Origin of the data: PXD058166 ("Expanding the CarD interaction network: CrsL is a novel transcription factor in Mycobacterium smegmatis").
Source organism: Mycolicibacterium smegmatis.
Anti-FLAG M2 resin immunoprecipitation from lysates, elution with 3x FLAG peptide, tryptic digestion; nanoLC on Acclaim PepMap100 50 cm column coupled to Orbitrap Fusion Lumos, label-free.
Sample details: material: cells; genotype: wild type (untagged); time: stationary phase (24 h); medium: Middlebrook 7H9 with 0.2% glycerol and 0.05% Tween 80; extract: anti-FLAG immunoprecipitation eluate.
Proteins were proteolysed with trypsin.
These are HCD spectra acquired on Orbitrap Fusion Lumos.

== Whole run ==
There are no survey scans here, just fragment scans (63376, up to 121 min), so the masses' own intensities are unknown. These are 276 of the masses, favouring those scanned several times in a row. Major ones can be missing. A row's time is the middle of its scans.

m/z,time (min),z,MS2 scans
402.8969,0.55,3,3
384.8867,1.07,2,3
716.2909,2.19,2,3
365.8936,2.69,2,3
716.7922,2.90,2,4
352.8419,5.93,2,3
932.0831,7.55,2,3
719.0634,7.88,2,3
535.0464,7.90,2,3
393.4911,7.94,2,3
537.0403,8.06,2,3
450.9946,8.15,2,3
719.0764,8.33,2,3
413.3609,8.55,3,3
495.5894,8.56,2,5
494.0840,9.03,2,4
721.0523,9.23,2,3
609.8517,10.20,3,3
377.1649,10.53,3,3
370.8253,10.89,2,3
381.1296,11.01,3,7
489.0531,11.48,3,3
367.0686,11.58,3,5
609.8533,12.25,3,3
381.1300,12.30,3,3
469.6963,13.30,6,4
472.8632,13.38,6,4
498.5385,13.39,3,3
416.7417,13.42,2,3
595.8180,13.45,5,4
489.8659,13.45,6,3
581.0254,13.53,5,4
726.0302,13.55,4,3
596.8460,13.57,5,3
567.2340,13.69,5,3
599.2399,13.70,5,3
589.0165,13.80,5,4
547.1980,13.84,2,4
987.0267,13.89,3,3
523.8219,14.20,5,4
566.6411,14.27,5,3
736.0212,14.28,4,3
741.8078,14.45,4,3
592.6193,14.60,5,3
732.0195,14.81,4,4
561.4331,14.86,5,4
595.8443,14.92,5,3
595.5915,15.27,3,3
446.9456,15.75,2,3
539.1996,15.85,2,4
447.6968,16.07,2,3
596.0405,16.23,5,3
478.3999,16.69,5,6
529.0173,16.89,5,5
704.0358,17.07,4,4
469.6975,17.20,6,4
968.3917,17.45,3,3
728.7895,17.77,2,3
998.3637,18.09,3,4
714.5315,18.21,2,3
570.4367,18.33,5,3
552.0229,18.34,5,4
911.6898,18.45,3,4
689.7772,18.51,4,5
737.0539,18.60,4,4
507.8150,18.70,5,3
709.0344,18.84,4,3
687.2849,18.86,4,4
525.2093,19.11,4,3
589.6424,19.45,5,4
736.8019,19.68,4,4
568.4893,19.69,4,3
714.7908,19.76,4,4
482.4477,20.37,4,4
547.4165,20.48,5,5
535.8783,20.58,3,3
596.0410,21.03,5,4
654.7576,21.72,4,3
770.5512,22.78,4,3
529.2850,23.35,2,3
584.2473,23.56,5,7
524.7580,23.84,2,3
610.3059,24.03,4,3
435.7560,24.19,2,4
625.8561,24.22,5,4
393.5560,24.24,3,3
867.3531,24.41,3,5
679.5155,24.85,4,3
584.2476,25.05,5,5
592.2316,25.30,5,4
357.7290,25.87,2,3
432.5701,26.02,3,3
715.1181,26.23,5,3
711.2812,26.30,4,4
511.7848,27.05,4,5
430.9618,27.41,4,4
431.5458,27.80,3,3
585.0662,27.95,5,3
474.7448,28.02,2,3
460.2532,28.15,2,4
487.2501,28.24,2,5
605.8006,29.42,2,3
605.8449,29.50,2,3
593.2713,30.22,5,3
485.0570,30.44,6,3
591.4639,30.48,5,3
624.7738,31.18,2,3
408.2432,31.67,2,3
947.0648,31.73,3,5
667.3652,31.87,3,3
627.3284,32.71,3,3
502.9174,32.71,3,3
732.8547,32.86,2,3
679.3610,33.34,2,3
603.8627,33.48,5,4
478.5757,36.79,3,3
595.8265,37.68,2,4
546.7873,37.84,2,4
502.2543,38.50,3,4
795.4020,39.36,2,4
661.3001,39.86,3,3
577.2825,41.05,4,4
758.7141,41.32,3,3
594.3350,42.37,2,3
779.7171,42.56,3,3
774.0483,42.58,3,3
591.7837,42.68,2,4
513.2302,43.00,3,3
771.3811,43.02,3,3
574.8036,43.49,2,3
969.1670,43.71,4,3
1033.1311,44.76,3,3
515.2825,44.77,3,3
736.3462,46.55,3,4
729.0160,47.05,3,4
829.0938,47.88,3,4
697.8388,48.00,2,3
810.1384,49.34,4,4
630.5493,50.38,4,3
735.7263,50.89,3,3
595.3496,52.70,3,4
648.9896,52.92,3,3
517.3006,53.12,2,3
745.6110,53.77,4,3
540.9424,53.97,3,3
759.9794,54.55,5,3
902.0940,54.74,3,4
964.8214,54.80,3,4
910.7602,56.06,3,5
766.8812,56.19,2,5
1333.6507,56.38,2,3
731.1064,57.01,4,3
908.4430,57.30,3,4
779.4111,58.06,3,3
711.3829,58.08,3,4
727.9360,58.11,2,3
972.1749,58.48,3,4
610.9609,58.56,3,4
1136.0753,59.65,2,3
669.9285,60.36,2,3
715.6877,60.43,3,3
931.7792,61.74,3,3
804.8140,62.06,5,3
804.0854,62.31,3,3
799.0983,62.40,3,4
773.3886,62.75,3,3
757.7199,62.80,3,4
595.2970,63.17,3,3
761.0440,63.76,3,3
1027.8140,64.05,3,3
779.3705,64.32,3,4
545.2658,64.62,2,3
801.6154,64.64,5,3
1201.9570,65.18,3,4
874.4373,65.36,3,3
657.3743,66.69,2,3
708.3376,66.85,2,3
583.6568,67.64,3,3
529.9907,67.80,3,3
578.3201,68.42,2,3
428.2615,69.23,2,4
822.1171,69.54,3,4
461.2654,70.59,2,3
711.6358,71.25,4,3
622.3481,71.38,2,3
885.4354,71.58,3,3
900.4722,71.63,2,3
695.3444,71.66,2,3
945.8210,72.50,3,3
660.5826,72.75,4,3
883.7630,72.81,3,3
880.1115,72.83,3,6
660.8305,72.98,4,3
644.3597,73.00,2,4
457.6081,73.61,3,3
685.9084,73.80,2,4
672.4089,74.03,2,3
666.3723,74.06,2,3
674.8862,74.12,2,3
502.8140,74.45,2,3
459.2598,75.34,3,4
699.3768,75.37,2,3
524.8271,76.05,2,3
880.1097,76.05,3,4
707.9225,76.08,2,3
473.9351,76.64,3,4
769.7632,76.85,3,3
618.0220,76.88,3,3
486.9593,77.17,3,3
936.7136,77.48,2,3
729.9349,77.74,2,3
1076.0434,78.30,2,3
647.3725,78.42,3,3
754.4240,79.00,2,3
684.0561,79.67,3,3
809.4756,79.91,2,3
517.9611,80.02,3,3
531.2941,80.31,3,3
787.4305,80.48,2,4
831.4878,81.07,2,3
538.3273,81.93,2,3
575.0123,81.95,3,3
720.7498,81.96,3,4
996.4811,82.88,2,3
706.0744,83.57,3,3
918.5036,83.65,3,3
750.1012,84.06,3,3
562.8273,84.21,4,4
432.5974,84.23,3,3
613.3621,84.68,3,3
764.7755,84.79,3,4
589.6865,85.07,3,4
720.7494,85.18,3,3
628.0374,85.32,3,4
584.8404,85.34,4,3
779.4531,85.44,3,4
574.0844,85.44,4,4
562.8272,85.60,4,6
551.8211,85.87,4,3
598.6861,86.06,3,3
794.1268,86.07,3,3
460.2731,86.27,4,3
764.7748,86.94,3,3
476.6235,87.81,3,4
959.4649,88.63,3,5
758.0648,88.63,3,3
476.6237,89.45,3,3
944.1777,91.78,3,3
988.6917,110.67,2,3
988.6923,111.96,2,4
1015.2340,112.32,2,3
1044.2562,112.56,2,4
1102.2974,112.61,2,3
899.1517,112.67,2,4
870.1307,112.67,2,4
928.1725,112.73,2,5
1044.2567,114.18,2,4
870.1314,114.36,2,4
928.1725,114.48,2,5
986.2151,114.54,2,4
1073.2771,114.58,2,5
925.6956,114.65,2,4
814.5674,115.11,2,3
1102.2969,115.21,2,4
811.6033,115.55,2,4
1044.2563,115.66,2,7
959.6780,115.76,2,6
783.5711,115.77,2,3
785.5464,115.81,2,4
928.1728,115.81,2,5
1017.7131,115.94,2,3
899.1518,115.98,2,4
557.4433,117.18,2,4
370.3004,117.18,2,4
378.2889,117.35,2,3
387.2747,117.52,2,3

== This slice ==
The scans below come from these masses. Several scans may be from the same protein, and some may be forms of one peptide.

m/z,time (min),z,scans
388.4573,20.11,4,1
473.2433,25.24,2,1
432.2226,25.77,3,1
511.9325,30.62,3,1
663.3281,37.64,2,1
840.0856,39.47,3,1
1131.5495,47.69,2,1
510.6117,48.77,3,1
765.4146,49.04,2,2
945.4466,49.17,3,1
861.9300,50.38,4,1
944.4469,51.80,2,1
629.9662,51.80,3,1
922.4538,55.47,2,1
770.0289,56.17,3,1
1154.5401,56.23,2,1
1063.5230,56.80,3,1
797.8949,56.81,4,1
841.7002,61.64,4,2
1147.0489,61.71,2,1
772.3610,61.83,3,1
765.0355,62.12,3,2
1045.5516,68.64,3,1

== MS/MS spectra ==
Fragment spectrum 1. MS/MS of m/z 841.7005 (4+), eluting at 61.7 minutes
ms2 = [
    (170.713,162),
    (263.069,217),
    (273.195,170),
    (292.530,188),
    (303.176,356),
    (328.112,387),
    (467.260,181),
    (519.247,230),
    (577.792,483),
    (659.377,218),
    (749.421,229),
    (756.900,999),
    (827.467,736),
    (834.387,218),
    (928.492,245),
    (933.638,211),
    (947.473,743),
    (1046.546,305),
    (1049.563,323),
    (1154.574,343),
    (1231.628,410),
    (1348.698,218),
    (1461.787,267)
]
Peak labels: a3 at 273.20; internal PDD at 328.11; y12++ at 577.79; y7 at 659.38; b7 at 749.42; y9 at 827.47; b17++ at 928.49; y12 at 1154.57; y26-H2O++ at 1348.70
Sequence: TKAFTTVPPELADQLKDLQIPDDPASAIAAAR
P(correct): 0.60
Next best: something else (confidence 0.40)
Source protein: LGFP repeat protein (MSMEG_2739, A0QVY4), if the peptide is right

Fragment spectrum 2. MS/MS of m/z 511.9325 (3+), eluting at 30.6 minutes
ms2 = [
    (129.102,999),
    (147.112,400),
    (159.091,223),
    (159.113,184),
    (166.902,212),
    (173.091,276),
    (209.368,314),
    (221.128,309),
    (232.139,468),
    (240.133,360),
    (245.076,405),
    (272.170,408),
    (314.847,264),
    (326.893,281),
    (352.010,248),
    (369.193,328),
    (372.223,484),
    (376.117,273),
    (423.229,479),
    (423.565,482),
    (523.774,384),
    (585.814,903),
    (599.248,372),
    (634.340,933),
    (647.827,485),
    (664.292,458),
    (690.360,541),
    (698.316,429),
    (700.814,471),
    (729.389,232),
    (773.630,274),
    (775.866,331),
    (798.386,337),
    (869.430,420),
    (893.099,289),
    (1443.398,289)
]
Peak labels: y1-H2O at 129.10; y1 at 147.11; imm(W) at 159.09; b2 at 240.13; b3-H2O at 369.19; y9++ at 523.77; y11++ at 647.83; y5 at 690.36
Sequence: (pyro)-QKFTGGELSWNRK
P(correct): 0.90
Source protein: LGFP repeat protein (MSMEG_2739, A0QVY4)

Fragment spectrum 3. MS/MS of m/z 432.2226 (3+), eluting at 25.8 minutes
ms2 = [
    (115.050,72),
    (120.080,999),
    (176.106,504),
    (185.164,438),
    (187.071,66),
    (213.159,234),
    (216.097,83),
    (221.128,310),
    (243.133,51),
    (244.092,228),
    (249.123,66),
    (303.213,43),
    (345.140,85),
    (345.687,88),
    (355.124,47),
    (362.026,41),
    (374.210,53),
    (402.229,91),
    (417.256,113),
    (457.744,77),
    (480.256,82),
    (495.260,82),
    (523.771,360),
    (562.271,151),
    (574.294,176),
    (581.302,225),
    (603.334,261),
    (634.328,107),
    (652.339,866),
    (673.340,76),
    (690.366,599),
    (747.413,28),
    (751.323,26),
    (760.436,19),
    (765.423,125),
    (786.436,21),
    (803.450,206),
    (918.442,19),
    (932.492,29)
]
Peak labels: internal GG at 115.05; imm(F) at 120.08; internal GE at 187.07; internal TGG at 216.10; a2 at 221.13; internal EL at 243.13; internal GGE at 244.09; b2 at 249.12; y2 at 303.21; internal TGGE at 345.14; y5++ at 345.69; y6++ at 402.23; y3 at 417.26; y7-H2O++ at 457.74; y8++ at 495.26; y9++ at 523.77; y10++ at 574.29; y4 at 603.33; y5-NH3 at 673.34; y5 at 690.37; y6 at 803.45; y7 at 932.49
Sequence: FTGGELSWNRK
P(correct): 0.99
Source protein: LGFP repeat protein (MSMEG_2739, A0QVY4)

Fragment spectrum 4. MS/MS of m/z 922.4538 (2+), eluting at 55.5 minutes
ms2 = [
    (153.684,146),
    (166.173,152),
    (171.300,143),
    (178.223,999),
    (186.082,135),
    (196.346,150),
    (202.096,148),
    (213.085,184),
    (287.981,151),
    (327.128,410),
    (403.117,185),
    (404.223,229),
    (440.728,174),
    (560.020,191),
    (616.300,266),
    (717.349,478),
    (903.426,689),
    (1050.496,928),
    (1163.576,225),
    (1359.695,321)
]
Peak labels: internal PD at 213.09; internal PDN at 327.13; y4 at 404.22; y6 at 616.30; y7 at 717.35; y8 at 903.43; y9 at 1050.50; y10 at 1163.58; y12 at 1359.70
Sequence: SAPDNPVIFWTPDTGAR
P(correct): 0.90
Source protein: LGFP repeat protein (MSMEG_2739, A0QVY4)

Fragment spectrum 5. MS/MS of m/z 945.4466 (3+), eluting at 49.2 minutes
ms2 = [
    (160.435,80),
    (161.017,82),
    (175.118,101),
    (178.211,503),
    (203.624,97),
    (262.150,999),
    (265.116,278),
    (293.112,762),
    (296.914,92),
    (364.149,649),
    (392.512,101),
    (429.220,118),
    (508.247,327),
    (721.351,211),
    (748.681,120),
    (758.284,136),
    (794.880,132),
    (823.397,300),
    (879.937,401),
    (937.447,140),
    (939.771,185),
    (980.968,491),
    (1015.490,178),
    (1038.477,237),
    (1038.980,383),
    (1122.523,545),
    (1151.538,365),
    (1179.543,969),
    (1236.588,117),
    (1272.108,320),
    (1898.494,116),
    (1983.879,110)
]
Peak labels: y1 at 175.12; y2 at 262.15; a2 at 265.12; b2 at 293.11; b3 at 364.15; y10++ at 508.25; y14++ at 721.35; y15++ at 794.88; y16++ at 823.40; y17++ at 879.94; y18++ at 937.45; precursor-NH3+++ at 939.77; y19++ at 980.97; y10 at 1015.49; y20++ at 1038.48; y20++ isotope at 1038.98; y22++ at 1122.52; y24++ at 1179.54
Sequence: YEALGGPADSDLGFPTIDEGAGRAPDSR
P(correct): 0.99
Source protein: LGFP repeat protein (MSMEG_2739, A0QVY4)

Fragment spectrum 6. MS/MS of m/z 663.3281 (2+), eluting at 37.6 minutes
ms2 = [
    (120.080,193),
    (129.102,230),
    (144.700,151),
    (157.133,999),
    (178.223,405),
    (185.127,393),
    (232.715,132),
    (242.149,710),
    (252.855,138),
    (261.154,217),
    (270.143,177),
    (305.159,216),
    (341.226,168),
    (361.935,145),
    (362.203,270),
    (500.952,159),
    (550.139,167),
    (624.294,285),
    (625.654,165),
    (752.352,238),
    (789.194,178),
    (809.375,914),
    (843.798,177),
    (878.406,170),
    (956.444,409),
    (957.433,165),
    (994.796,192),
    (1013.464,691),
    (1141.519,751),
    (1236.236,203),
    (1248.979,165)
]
Peak labels: imm(F) at 120.08; y1-H2O at 129.10; a2 at 157.13; b2 at 185.13; b3 at 242.15; y3 at 261.15; y4 at 362.20; y6 at 624.29; y7 at 752.35; y8 at 809.38; y9 at 956.44; y10 at 1013.46; y12 at 1141.52
Sequence: AIGAGFGQDFTGGK
P(correct): 0.99
Source protein: LGFP repeat protein (MSMEG_2739, A0QVY4)

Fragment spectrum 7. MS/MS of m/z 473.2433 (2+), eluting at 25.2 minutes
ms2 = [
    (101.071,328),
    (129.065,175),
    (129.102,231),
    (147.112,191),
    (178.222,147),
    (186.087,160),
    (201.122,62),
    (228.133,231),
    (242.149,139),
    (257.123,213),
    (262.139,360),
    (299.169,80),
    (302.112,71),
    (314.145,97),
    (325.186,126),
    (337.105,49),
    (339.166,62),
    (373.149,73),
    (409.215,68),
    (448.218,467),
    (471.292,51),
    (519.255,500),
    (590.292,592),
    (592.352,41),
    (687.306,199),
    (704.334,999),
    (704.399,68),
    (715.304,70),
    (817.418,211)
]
Peak labels: a2 at 101.07; b2 at 129.07; y1-H2O at 129.10; y1 at 147.11; internal NA at 186.09; internal IN at 228.13; b3 at 242.15; internal NAA at 257.12; y2 at 262.14; internal AIN at 299.17; internal WD at 302.11; b4-NH3 at 339.17; internal AWD at 373.15; y7++ at 409.22; y3 at 448.22; y4 at 519.26; y5 at 590.29; y6-NH3 at 687.31; y6 at 704.33; y7 at 817.42
Sequence: GAINAAWDK
P(correct): 0.99
Source protein: LGFP repeat protein (MSMEG_2739, A0QVY4)

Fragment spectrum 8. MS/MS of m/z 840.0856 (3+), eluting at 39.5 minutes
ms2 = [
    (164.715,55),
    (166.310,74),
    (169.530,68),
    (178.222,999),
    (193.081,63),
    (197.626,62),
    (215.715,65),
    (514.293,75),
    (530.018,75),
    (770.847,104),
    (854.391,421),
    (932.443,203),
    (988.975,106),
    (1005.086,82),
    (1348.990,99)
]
Peak labels: y15++ at 854.39; y17++ at 932.44; y18++ at 988.98
Sequence: LGGSAGVLGVPADDETYDGDVVRQK
P(correct): 0.60
Next best: something else (confidence 0.40)
Source protein: LGFP repeat protein (MSMEG_2739, A0QVY4), if the peptide is right

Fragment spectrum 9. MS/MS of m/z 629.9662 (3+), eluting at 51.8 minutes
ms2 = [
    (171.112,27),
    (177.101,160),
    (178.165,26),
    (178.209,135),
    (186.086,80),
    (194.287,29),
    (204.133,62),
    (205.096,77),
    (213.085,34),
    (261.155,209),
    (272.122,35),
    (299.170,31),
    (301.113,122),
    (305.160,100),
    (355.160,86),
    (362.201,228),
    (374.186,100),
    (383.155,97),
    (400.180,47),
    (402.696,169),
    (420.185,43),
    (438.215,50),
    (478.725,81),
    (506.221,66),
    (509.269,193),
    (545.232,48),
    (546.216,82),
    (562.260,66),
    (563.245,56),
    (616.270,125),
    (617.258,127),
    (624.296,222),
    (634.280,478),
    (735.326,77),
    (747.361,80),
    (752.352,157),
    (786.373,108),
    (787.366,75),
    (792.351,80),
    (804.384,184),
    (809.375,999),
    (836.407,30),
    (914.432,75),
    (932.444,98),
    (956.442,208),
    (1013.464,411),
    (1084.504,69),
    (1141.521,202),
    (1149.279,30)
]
Compared with scan 6, the neutral mass is about 562.24 Da heavier. Shared peaks include scan 6's y3, y4, y6, y7, y8, y9, y10 and y12. Moved by the same mass: scan 6's b2 to 747.36 (b7 here), b3 to 804.38 (b8 here).
Peak labels: internal IG at 171.11; internal GF-CO at 177.10; b2 at 186.09; y2 at 204.13; internal GF at 205.10; y3 at 261.16; internal GDV at 272.12; internal IGAG at 299.17; b3 at 301.11; y4 at 362.20; b4-NH3 at 383.16; b4 at 400.18; y9++ at 478.73; y5 at 509.27; b5-H2O at 545.23; b5-NH3 at 546.22; y12-H2O++ at 562.26; b5 at 563.25; b6-H2O at 616.27; b6-NH3 at 617.26; y6 at 624.30; b6 at 634.28; y7-NH3 at 735.33; b7 at 747.36; y7 at 752.35; b8-H2O at 786.37; y8-NH3 at 792.35; b8 at 804.38; y8 at 809.38; b10-H2O at 914.43; b10 at 932.44; y9 at 956.44; y10 at 1013.46; y11 at 1084.50; y12 at 1141.52
Sequence: QGDVYAIGAGFGQDFTGGK
P(correct): 0.99
Source protein: LGFP repeat protein (MSMEG_2739, A0QVY4)

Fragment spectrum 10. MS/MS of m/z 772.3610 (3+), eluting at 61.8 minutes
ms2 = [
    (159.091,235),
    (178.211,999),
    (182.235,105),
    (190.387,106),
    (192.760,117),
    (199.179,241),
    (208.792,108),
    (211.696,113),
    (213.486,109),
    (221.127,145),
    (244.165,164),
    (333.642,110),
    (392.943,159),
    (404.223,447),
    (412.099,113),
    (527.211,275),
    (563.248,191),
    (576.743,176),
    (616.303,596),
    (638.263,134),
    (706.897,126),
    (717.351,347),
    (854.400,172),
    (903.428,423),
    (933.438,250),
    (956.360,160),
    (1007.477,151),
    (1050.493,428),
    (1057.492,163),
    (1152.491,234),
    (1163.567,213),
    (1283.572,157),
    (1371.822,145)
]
Relative to scan 4, this peptide measures about 471.17 Da heavier. Shared peaks include scan 4's y4, y6, y7, y8, y9 and y10.
Peak labels: imm(W) at 159.09; y4 at 404.22; y6 at 616.30; y7 at 717.35; y15++ at 854.40; y8 at 903.43; y17++ at 933.44; b9 at 956.36; y9 at 1050.49; y19++ at 1057.49; b11 at 1152.49; y10 at 1163.57
Sequence: NSTFSAPDNPVIFWTPDTGAR with a sodium ion in place of a proton (+21.982 Da); the site is not settled
P(correct): 0.90
Source protein: LGFP repeat protein (MSMEG_2739, A0QVY4)

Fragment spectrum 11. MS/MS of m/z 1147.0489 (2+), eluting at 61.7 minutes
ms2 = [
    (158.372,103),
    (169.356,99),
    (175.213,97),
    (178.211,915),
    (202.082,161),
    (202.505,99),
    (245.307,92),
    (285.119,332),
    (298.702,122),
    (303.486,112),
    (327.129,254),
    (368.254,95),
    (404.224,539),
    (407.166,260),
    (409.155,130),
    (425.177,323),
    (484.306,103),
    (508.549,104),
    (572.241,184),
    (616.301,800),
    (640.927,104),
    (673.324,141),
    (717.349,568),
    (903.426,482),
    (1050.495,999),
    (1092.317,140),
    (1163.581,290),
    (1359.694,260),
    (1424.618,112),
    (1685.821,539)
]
Relative to scan 10, this peptide measures about 21.98 Da lighter. Shared peaks include that scan's y4, y6, y7, y8, y9 and y10.
Peak labels: b2 at 202.08; b3-H2O at 285.12; internal PDN at 327.13; y4 at 404.22; y6 at 616.30; y7 at 717.35; y8 at 903.43; y9 at 1050.50; y10 at 1163.58; y12 at 1359.69; y15 at 1685.82
Sequence: NSTFSAPDNPVIFWTPDTGAR
P(correct): 0.90
Source protein: LGFP repeat protein (MSMEG_2739, A0QVY4)

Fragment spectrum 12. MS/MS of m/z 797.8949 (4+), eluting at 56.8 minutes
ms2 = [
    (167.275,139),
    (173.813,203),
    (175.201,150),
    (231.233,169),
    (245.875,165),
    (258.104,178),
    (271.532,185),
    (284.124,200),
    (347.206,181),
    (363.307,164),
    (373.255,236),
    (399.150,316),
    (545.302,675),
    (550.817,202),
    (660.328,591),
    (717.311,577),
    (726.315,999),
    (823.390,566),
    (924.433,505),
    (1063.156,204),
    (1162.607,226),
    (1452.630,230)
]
Peak labels: internal PAD at 284.12; y3 at 373.26; internal PADD at 399.15; y5 at 545.30; y6 at 660.33; y13-H2O++ at 717.31; y13++ at 726.32; y7 at 823.39; y8 at 924.43
Sequence: GAINAAWDKLGGSAGVLGVPADDETYDGDVVR
P(correct): 0.60
Next best: something else (confidence 0.40)
Source protein: LGFP repeat protein (MSMEG_2739, A0QVY4), if the peptide is right

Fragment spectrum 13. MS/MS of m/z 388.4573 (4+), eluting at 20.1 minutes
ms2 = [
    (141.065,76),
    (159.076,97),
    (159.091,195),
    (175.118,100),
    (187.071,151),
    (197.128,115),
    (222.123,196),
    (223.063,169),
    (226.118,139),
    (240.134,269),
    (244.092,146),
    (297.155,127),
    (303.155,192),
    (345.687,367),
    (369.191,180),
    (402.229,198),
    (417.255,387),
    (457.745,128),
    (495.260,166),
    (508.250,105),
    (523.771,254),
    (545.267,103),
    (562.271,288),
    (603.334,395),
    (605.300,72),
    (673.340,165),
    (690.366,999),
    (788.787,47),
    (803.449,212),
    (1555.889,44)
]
Relative to scan 3, this peptide measures about 256.15 Da heavier. The peaks in common include that scan's y3, y4, y5, y5++, y6, y6++, y8++ and y9++.
Peak labels: internal TG-H2O at 141.07; internal TG at 159.08; imm(W) at 159.09; internal GE at 187.07; b2-NH3 at 240.13; internal GGE at 244.09; y5++ at 345.69; y6++ at 402.23; y3 at 417.26; y7-H2O++ at 457.75; y8++ at 495.26; y9++ at 523.77; b5-NH3 at 545.27; y4 at 603.33; y5-NH3 at 673.34; y5 at 690.37; y6 at 803.45
Sequence: QKFTGGELSWNRK
P(correct): 0.99
Source protein: LGFP repeat protein (MSMEG_2739, A0QVY4)

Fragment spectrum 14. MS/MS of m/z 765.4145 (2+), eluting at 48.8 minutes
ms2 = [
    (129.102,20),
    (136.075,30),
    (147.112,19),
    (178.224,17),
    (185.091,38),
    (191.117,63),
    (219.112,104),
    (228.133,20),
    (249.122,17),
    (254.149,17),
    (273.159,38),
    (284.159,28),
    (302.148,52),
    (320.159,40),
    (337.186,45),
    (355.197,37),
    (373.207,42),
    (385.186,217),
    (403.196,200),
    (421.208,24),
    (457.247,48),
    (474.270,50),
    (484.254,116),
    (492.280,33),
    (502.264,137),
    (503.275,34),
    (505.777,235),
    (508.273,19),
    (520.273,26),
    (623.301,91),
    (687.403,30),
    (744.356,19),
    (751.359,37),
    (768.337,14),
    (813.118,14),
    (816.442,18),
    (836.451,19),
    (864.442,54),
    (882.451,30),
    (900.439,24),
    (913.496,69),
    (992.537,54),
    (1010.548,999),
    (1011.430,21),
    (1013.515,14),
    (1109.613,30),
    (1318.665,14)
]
Peak labels: y1-H2O at 129.10; y1 at 147.11; a2 at 191.12; b2 at 219.11; internal FT at 249.12; b3-H2O at 302.15; b3 at 320.16; b4-H2O at 403.20; b4 at 421.21; y8++ at 457.25; a5 at 492.28; b5-H2O at 502.26; y4 at 503.28; y9++ at 505.78; internal PPELA at 508.27; b5 at 520.27; internal PPELAD at 623.30; y6 at 687.40; y7 at 816.44; y8 at 913.50; y9-H2O at 992.54; y9 at 1010.55; y10 at 1109.61
Sequence: AFTTVPPELADQLK
P(correct): 0.99
Source protein: LGFP repeat protein (MSMEG_2739, A0QVY4)

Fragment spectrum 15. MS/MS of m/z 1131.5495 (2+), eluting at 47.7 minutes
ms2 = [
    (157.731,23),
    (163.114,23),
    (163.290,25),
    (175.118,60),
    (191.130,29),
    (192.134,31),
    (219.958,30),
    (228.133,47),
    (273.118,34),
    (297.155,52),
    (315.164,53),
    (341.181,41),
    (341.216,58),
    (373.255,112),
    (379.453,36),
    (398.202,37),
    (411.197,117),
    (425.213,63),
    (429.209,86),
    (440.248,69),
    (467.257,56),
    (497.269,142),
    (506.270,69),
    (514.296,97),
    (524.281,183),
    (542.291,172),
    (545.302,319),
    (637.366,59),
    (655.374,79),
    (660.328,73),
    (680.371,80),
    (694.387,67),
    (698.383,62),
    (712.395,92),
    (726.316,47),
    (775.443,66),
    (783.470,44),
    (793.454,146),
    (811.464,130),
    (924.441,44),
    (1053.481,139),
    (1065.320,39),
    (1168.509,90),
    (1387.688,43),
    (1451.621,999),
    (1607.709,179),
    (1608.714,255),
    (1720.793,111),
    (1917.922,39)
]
Peak labels: y1 at 175.12; b3 at 228.13; internal GGSA at 273.12; b4-H2O at 297.16; b4 at 315.16; internal AGVL at 341.22; y3 at 373.26; b6-H2O at 425.21; a7 at 514.30; b7-H2O at 524.28; b7 at 542.29; y5 at 545.30; b8-H2O at 637.37; b8 at 655.37; y6 at 660.33; b9-H2O at 694.39; b9 at 712.40; y13++ at 726.32; a10 at 783.47; b10-H2O at 793.45; b10 at 811.46; y8 at 924.44; y9 at 1053.48; y10 at 1168.51; y13 at 1451.62; y15 at 1607.71; y15 isotope at 1608.71; y16 at 1720.79
Sequence: LGGSAGVLGVPADDETYDGDVVR
P(correct): 0.99
Source protein: LGFP repeat protein (MSMEG_2739, A0QVY4)

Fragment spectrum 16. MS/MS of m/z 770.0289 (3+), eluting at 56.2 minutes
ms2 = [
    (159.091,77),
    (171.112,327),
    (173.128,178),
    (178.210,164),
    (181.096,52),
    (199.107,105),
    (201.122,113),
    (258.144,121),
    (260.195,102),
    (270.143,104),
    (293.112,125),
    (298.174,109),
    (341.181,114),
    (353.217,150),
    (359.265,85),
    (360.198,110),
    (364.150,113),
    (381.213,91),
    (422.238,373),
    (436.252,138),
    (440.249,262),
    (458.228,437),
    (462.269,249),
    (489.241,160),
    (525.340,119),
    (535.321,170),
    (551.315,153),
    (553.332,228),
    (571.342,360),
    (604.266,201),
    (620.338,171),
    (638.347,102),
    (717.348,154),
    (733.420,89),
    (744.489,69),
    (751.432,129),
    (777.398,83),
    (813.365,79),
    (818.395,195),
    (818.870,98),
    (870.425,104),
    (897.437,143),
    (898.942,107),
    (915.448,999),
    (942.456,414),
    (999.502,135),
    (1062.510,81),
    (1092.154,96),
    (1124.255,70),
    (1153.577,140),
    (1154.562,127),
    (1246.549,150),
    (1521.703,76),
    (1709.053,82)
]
Against scan 5, this peptide measures about 526.25 Da lighter. The peaks in common include that scan's b2 and b3. Shifted by that mass, divided by the ion's charge: that scan's y10 to 489.24 (y5 here), y14++ to 458.23 (y9++ here).
Peak labels: b2 at 293.11; y4 at 360.20; b3 at 364.15; y9++ at 458.23; y5 at 489.24; y6 at 604.27; y7 at 717.35; y8 at 818.40; y9-H2O at 897.44; y9 at 915.45; y10 at 1062.51; b13 at 1246.55
Sequence: YEALGGPADSDLGFPTIDEGAGR
P(correct): 0.90
Source protein: LGFP repeat protein (MSMEG_2739, A0QVY4)

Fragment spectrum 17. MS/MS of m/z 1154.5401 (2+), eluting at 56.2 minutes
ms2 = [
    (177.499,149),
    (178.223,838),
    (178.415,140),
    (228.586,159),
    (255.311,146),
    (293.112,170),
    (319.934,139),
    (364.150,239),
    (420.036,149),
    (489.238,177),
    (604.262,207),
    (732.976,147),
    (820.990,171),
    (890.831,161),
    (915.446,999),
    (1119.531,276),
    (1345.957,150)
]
Same neutral mass as scan 16, in a different charge state and at about the same time. Shared peaks include scan 16's b2, b3, y5, y6 and y9.
Peak labels: b2 at 293.11; b3 at 364.15; y5 at 489.24; y6 at 604.26; y9 at 915.45; y11 at 1119.53
Sequence: YEALGGPADSDLGFPTIDEGAGR
P(correct): 0.90
Source protein: LGFP repeat protein (MSMEG_2739, A0QVY4)

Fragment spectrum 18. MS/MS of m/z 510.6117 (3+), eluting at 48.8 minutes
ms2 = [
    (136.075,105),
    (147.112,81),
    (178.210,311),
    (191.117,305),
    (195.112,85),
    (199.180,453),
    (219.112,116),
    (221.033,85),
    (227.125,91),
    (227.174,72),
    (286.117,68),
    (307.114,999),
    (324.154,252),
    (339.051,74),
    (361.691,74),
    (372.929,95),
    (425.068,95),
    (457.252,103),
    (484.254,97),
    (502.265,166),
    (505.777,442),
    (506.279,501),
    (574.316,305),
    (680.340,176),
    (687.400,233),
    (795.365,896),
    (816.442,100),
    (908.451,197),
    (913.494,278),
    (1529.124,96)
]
The same neutral mass as scan 14, in a different charge state and at about the same time. Shared peaks include scan 14's b2, y1, y6, y7, y8, y8++ and y9++.
Peak labels: y1 at 147.11; a2 at 191.12; b2 at 219.11; internal PPE at 324.15; y8++ at 457.25; b5-H2O at 502.27; y9++ at 505.78; y9++ isotope at 506.28; y5 at 574.32; y6 at 687.40; y7 at 816.44; y8 at 913.49
Sequence: AFTTVPPELADQLK
P(correct): 0.99
Source protein: LGFP repeat protein (MSMEG_2739, A0QVY4)

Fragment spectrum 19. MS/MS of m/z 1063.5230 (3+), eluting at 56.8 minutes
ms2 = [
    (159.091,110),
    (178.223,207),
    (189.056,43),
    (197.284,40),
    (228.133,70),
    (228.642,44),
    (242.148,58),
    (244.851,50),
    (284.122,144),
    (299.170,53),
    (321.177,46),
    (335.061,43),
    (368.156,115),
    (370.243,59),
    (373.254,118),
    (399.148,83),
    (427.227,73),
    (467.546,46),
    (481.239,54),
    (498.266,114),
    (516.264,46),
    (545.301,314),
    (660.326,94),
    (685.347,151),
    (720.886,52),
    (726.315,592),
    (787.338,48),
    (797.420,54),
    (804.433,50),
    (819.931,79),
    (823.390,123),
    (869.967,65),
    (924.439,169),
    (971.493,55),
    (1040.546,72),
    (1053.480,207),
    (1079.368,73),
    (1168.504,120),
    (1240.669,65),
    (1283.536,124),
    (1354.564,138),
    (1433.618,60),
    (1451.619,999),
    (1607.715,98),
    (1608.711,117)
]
Relative to scan 15, this peptide measures about 926.46 Da heavier. The peaks in common include that scan's y5, y6, y8, y9, y10, y13, y13++ and y15.
Peak labels: imm(W) at 159.09; internal IN at 228.13; b3 at 242.15; internal PAD at 284.12; internal AIN at 299.17; y3 at 373.25; internal PADD at 399.15; b5 at 427.23; b6-NH3 at 481.24; b6 at 498.27; y5 at 545.30; y6 at 660.33; b15++ at 685.35; y13++ at 726.32; b18++ at 819.93; y7 at 823.39; y8 at 924.44; b10 at 1040.55; y9 at 1053.48; y10 at 1168.50; y11 at 1283.54; y12 at 1354.56; y13-H2O at 1433.62; y13 at 1451.62; y15 at 1607.72; y15 isotope at 1608.71
Sequence: GAINAAWDKLGGSAGVLGVPADDETYDGDVVR
P(correct): 0.99
Source protein: LGFP repeat protein (MSMEG_2739, A0QVY4)

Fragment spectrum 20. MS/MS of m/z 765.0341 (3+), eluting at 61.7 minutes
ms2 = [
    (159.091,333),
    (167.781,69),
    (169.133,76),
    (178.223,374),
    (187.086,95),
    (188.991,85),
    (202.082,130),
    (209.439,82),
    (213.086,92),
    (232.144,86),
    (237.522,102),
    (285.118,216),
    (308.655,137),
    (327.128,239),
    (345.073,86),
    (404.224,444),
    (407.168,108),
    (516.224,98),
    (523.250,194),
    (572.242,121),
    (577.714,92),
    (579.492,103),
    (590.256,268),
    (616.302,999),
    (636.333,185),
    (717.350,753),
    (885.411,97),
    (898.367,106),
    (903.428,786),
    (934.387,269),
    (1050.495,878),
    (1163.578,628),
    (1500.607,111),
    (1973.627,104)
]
Same neutral mass as scan 11, at another charge and at about the same time. Recurring here: scan 11's b2, y4, y6, y7, y8, y9 and y10.
Peak labels: imm(W) at 159.09; b2 at 202.08; internal PD at 213.09; b3-H2O at 285.12; y6++ at 308.66; internal PDN at 327.13; y4 at 404.22; internal PDNPV at 523.25; b6-H2O at 590.26; y6 at 616.30; internal PDNPVI at 636.33; y7 at 717.35; y8-H2O at 885.41; y8 at 903.43; b9 at 934.39; y9 at 1050.50; y10 at 1163.58
Sequence: NSTFSAPDNPVIFWTPDTGAR
P(correct): 0.90
Source protein: LGFP repeat protein (MSMEG_2739, A0QVY4)

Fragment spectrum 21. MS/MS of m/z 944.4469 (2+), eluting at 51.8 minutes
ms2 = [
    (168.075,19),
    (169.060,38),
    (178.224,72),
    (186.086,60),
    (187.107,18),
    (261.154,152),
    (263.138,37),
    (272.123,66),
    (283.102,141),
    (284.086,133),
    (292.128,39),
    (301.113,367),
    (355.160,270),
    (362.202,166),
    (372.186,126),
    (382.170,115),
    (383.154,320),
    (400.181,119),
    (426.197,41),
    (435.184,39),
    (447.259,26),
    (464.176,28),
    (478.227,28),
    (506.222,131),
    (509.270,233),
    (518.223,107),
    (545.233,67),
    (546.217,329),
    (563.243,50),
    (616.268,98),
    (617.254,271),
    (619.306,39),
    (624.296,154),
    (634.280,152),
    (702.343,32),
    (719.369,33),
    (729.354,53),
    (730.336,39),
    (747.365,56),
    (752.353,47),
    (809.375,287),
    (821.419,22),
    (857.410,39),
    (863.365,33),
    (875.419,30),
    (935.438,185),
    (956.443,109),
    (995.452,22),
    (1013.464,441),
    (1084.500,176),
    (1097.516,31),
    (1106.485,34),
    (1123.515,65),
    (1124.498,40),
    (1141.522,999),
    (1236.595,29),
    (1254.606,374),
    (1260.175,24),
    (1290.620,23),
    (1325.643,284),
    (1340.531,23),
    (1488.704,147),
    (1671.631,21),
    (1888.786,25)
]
Same neutral mass as scan 9, at another charge and at about the same time. Recurring here: scan 9's y5, y6, y7, y8, y9, y10, y11 and y12.
Peak labels: b2-H2O at 168.08; b2-NH3 at 169.06; b2 at 186.09; y2-NH3 at 187.11; y3 at 261.15; internal VY at 263.14; internal GDV at 272.12; b3-H2O at 283.10; b3-NH3 at 284.09; b3 at 301.11; y4 at 362.20; a4 at 372.19; b4-H2O at 382.17; b4-NH3 at 383.15; b4 at 400.18; internal GDVY at 435.18; internal VYAI at 447.26; y5 at 509.27; b5-H2O at 545.23; b5-NH3 at 546.22; b5 at 563.24; b6-H2O at 616.27; b6-NH3 at 617.25; y6 at 624.30; b6 at 634.28; a7 at 719.37; b7-H2O at 729.35; b7-NH3 at 730.34; b7 at 747.37; y7 at 752.35; y8 at 809.38; b9-H2O at 857.41; b9 at 875.42; precursor-H2O++ at 935.44; y9 at 956.44; y10-H2O at 995.45; y10 at 1013.46; y11 at 1084.50; y12-H2O at 1123.52; y12-NH3 at 1124.50; y12 at 1141.52; y13-H2O at 1236.60; y13 at 1254.61; y14 at 1325.64; y15 at 1488.70
Sequence: QGDVYAIGAGFGQDFTGGK
P(correct): 0.99
Source protein: LGFP repeat protein (MSMEG_2739, A0QVY4)

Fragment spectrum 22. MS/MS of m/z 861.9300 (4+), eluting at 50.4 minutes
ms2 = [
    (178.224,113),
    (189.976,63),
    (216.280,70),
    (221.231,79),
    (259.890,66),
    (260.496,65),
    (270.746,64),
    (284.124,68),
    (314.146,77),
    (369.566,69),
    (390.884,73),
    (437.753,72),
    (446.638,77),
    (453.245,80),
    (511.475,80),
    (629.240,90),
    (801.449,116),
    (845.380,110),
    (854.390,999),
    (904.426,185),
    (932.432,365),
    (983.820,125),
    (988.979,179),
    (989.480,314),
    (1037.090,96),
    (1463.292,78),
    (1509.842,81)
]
Peak labels: internal PAD at 284.12; internal PADDET at 629.24; y7 at 801.45; y15-H2O++ at 845.38; y15++ at 854.39; y17++ at 932.43; y18++ at 988.98; y18++ isotope at 989.48
Sequence: GAINAAWDKLGGSAGVLGVPADDETYDGDVVRQK
P(correct): 0.60
Next best: something else (confidence 0.40)
Source protein: LGFP repeat protein (MSMEG_2739, A0QVY4), if the peptide is right

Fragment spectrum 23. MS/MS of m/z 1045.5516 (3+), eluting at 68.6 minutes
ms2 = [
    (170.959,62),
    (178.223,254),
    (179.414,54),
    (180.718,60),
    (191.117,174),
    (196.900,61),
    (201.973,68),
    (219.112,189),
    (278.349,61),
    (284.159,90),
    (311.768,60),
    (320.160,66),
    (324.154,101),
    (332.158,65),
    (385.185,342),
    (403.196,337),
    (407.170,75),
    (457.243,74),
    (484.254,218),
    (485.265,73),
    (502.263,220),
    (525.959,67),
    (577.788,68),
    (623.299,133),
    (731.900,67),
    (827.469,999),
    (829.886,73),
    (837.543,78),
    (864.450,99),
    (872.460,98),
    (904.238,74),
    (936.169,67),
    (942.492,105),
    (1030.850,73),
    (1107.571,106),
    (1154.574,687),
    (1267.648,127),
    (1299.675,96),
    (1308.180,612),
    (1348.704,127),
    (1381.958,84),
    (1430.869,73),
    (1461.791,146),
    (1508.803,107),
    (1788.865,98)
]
Compared with scan 14, the neutral mass is about 1604.82 Da heavier. The peaks in common include that scan's b2 and b3. Moved by the same mass, divided by the ion's charge: that scan's y9++ to 1308.18 (y25++ here).
Peak labels: a2 at 191.12; b2 at 219.11; b3 at 320.16; internal PPE at 324.15; b4-H2O at 403.20; b5-H2O at 502.26; y12++ at 577.79; internal PPELAD at 623.30; y9 at 827.47; y10 at 942.49; y12 at 1154.57; y13 at 1267.65; y25-NH3++ at 1299.68; y25++ at 1308.18; y26-H2O++ at 1348.70; y15 at 1508.80
Sequence: AFTTVPPELADQLKDLQIPDDPASAIAAAR
P(correct): 0.90
Source protein: LGFP repeat protein (MSMEG_2739, A0QVY4)

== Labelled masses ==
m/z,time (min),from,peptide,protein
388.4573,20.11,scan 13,QKFTGGELSWNRK,LGFP repeat protein (A0QVY4)
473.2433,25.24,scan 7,GAINAAWDK,LGFP repeat protein (A0QVY4)
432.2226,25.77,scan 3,FTGGELSWNRK,LGFP repeat protein (A0QVY4)
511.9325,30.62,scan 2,(pyro)-QKFTGGELSWNRK,LGFP repeat protein (A0QVY4)
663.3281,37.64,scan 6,AIGAGFGQDFTGGK,LGFP repeat protein (A0QVY4)
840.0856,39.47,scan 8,LGGSAGVLGVPADDETYDGDVVRQK (uncertain),"LGFP repeat protein (A0QVY4), if the peptide is right"
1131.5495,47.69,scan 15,LGGSAGVLGVPADDETYDGDVVR,LGFP repeat protein (A0QVY4)
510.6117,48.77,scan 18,AFTTVPPELADQLK,LGFP repeat protein (A0QVY4)
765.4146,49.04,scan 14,AFTTVPPELADQLK,LGFP repeat protein (A0QVY4)
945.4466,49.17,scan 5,YEALGGPADSDLGFPTIDEGAGRAPDSR,LGFP repeat protein (A0QVY4)
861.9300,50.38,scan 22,GAINAAWDKLGGSAGVLGVPADDETYDGDVVRQK (uncertain),"LGFP repeat protein (A0QVY4), if the peptide is right"
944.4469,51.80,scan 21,QGDVYAIGAGFGQDFTGGK,LGFP repeat protein (A0QVY4)
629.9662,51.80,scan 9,QGDVYAIGAGFGQDFTGGK,LGFP repeat protein (A0QVY4)
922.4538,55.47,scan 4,SAPDNPVIFWTPDTGAR,LGFP repeat protein (A0QVY4)
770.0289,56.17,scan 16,YEALGGPADSDLGFPTIDEGAGR,LGFP repeat protein (A0QVY4)
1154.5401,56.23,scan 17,YEALGGPADSDLGFPTIDEGAGR,LGFP repeat protein (A0QVY4)
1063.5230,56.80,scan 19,GAINAAWDKLGGSAGVLGVPADDETYDGDVVR,LGFP repeat protein (A0QVY4)
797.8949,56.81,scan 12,GAINAAWDKLGGSAGVLGVPADDETYDGDVVR (uncertain),"LGFP repeat protein (A0QVY4), if the peptide is right"
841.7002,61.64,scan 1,TKAFTTVPPELADQLKDLQIPDDPASAIAAAR (uncertain),"LGFP repeat protein (A0QVY4), if the peptide is right"
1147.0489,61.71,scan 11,NSTFSAPDNPVIFWTPDTGAR,LGFP repeat protein (A0QVY4)
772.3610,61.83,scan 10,NSTFSAPDNPVIFWTPDTGAR with a sodium ion in place of a proton (+21.982 Da); the site is not settled,LGFP repeat protein (A0QVY4)
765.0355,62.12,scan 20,NSTFSAPDNPVIFWTPDTGAR,LGFP repeat protein (A0QVY4)
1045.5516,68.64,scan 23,AFTTVPPELADQLKDLQIPDDPASAIAAAR,LGFP repeat protein (A0QVY4)

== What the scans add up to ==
- Scans 2, 3, 4, 5, 6, 7, 9, 10, 11, 13, 14, 15, 16, 17, 18, 19, 20, 21 and 23: 13 peptides of LGFP repeat protein (MSMEG_2739, A0QVY4). These scans cover residues 63-81, 101-149, 153-197 and 200-229 of its 811 residues. Scans 1, 8, 12 and 22 may belong here too.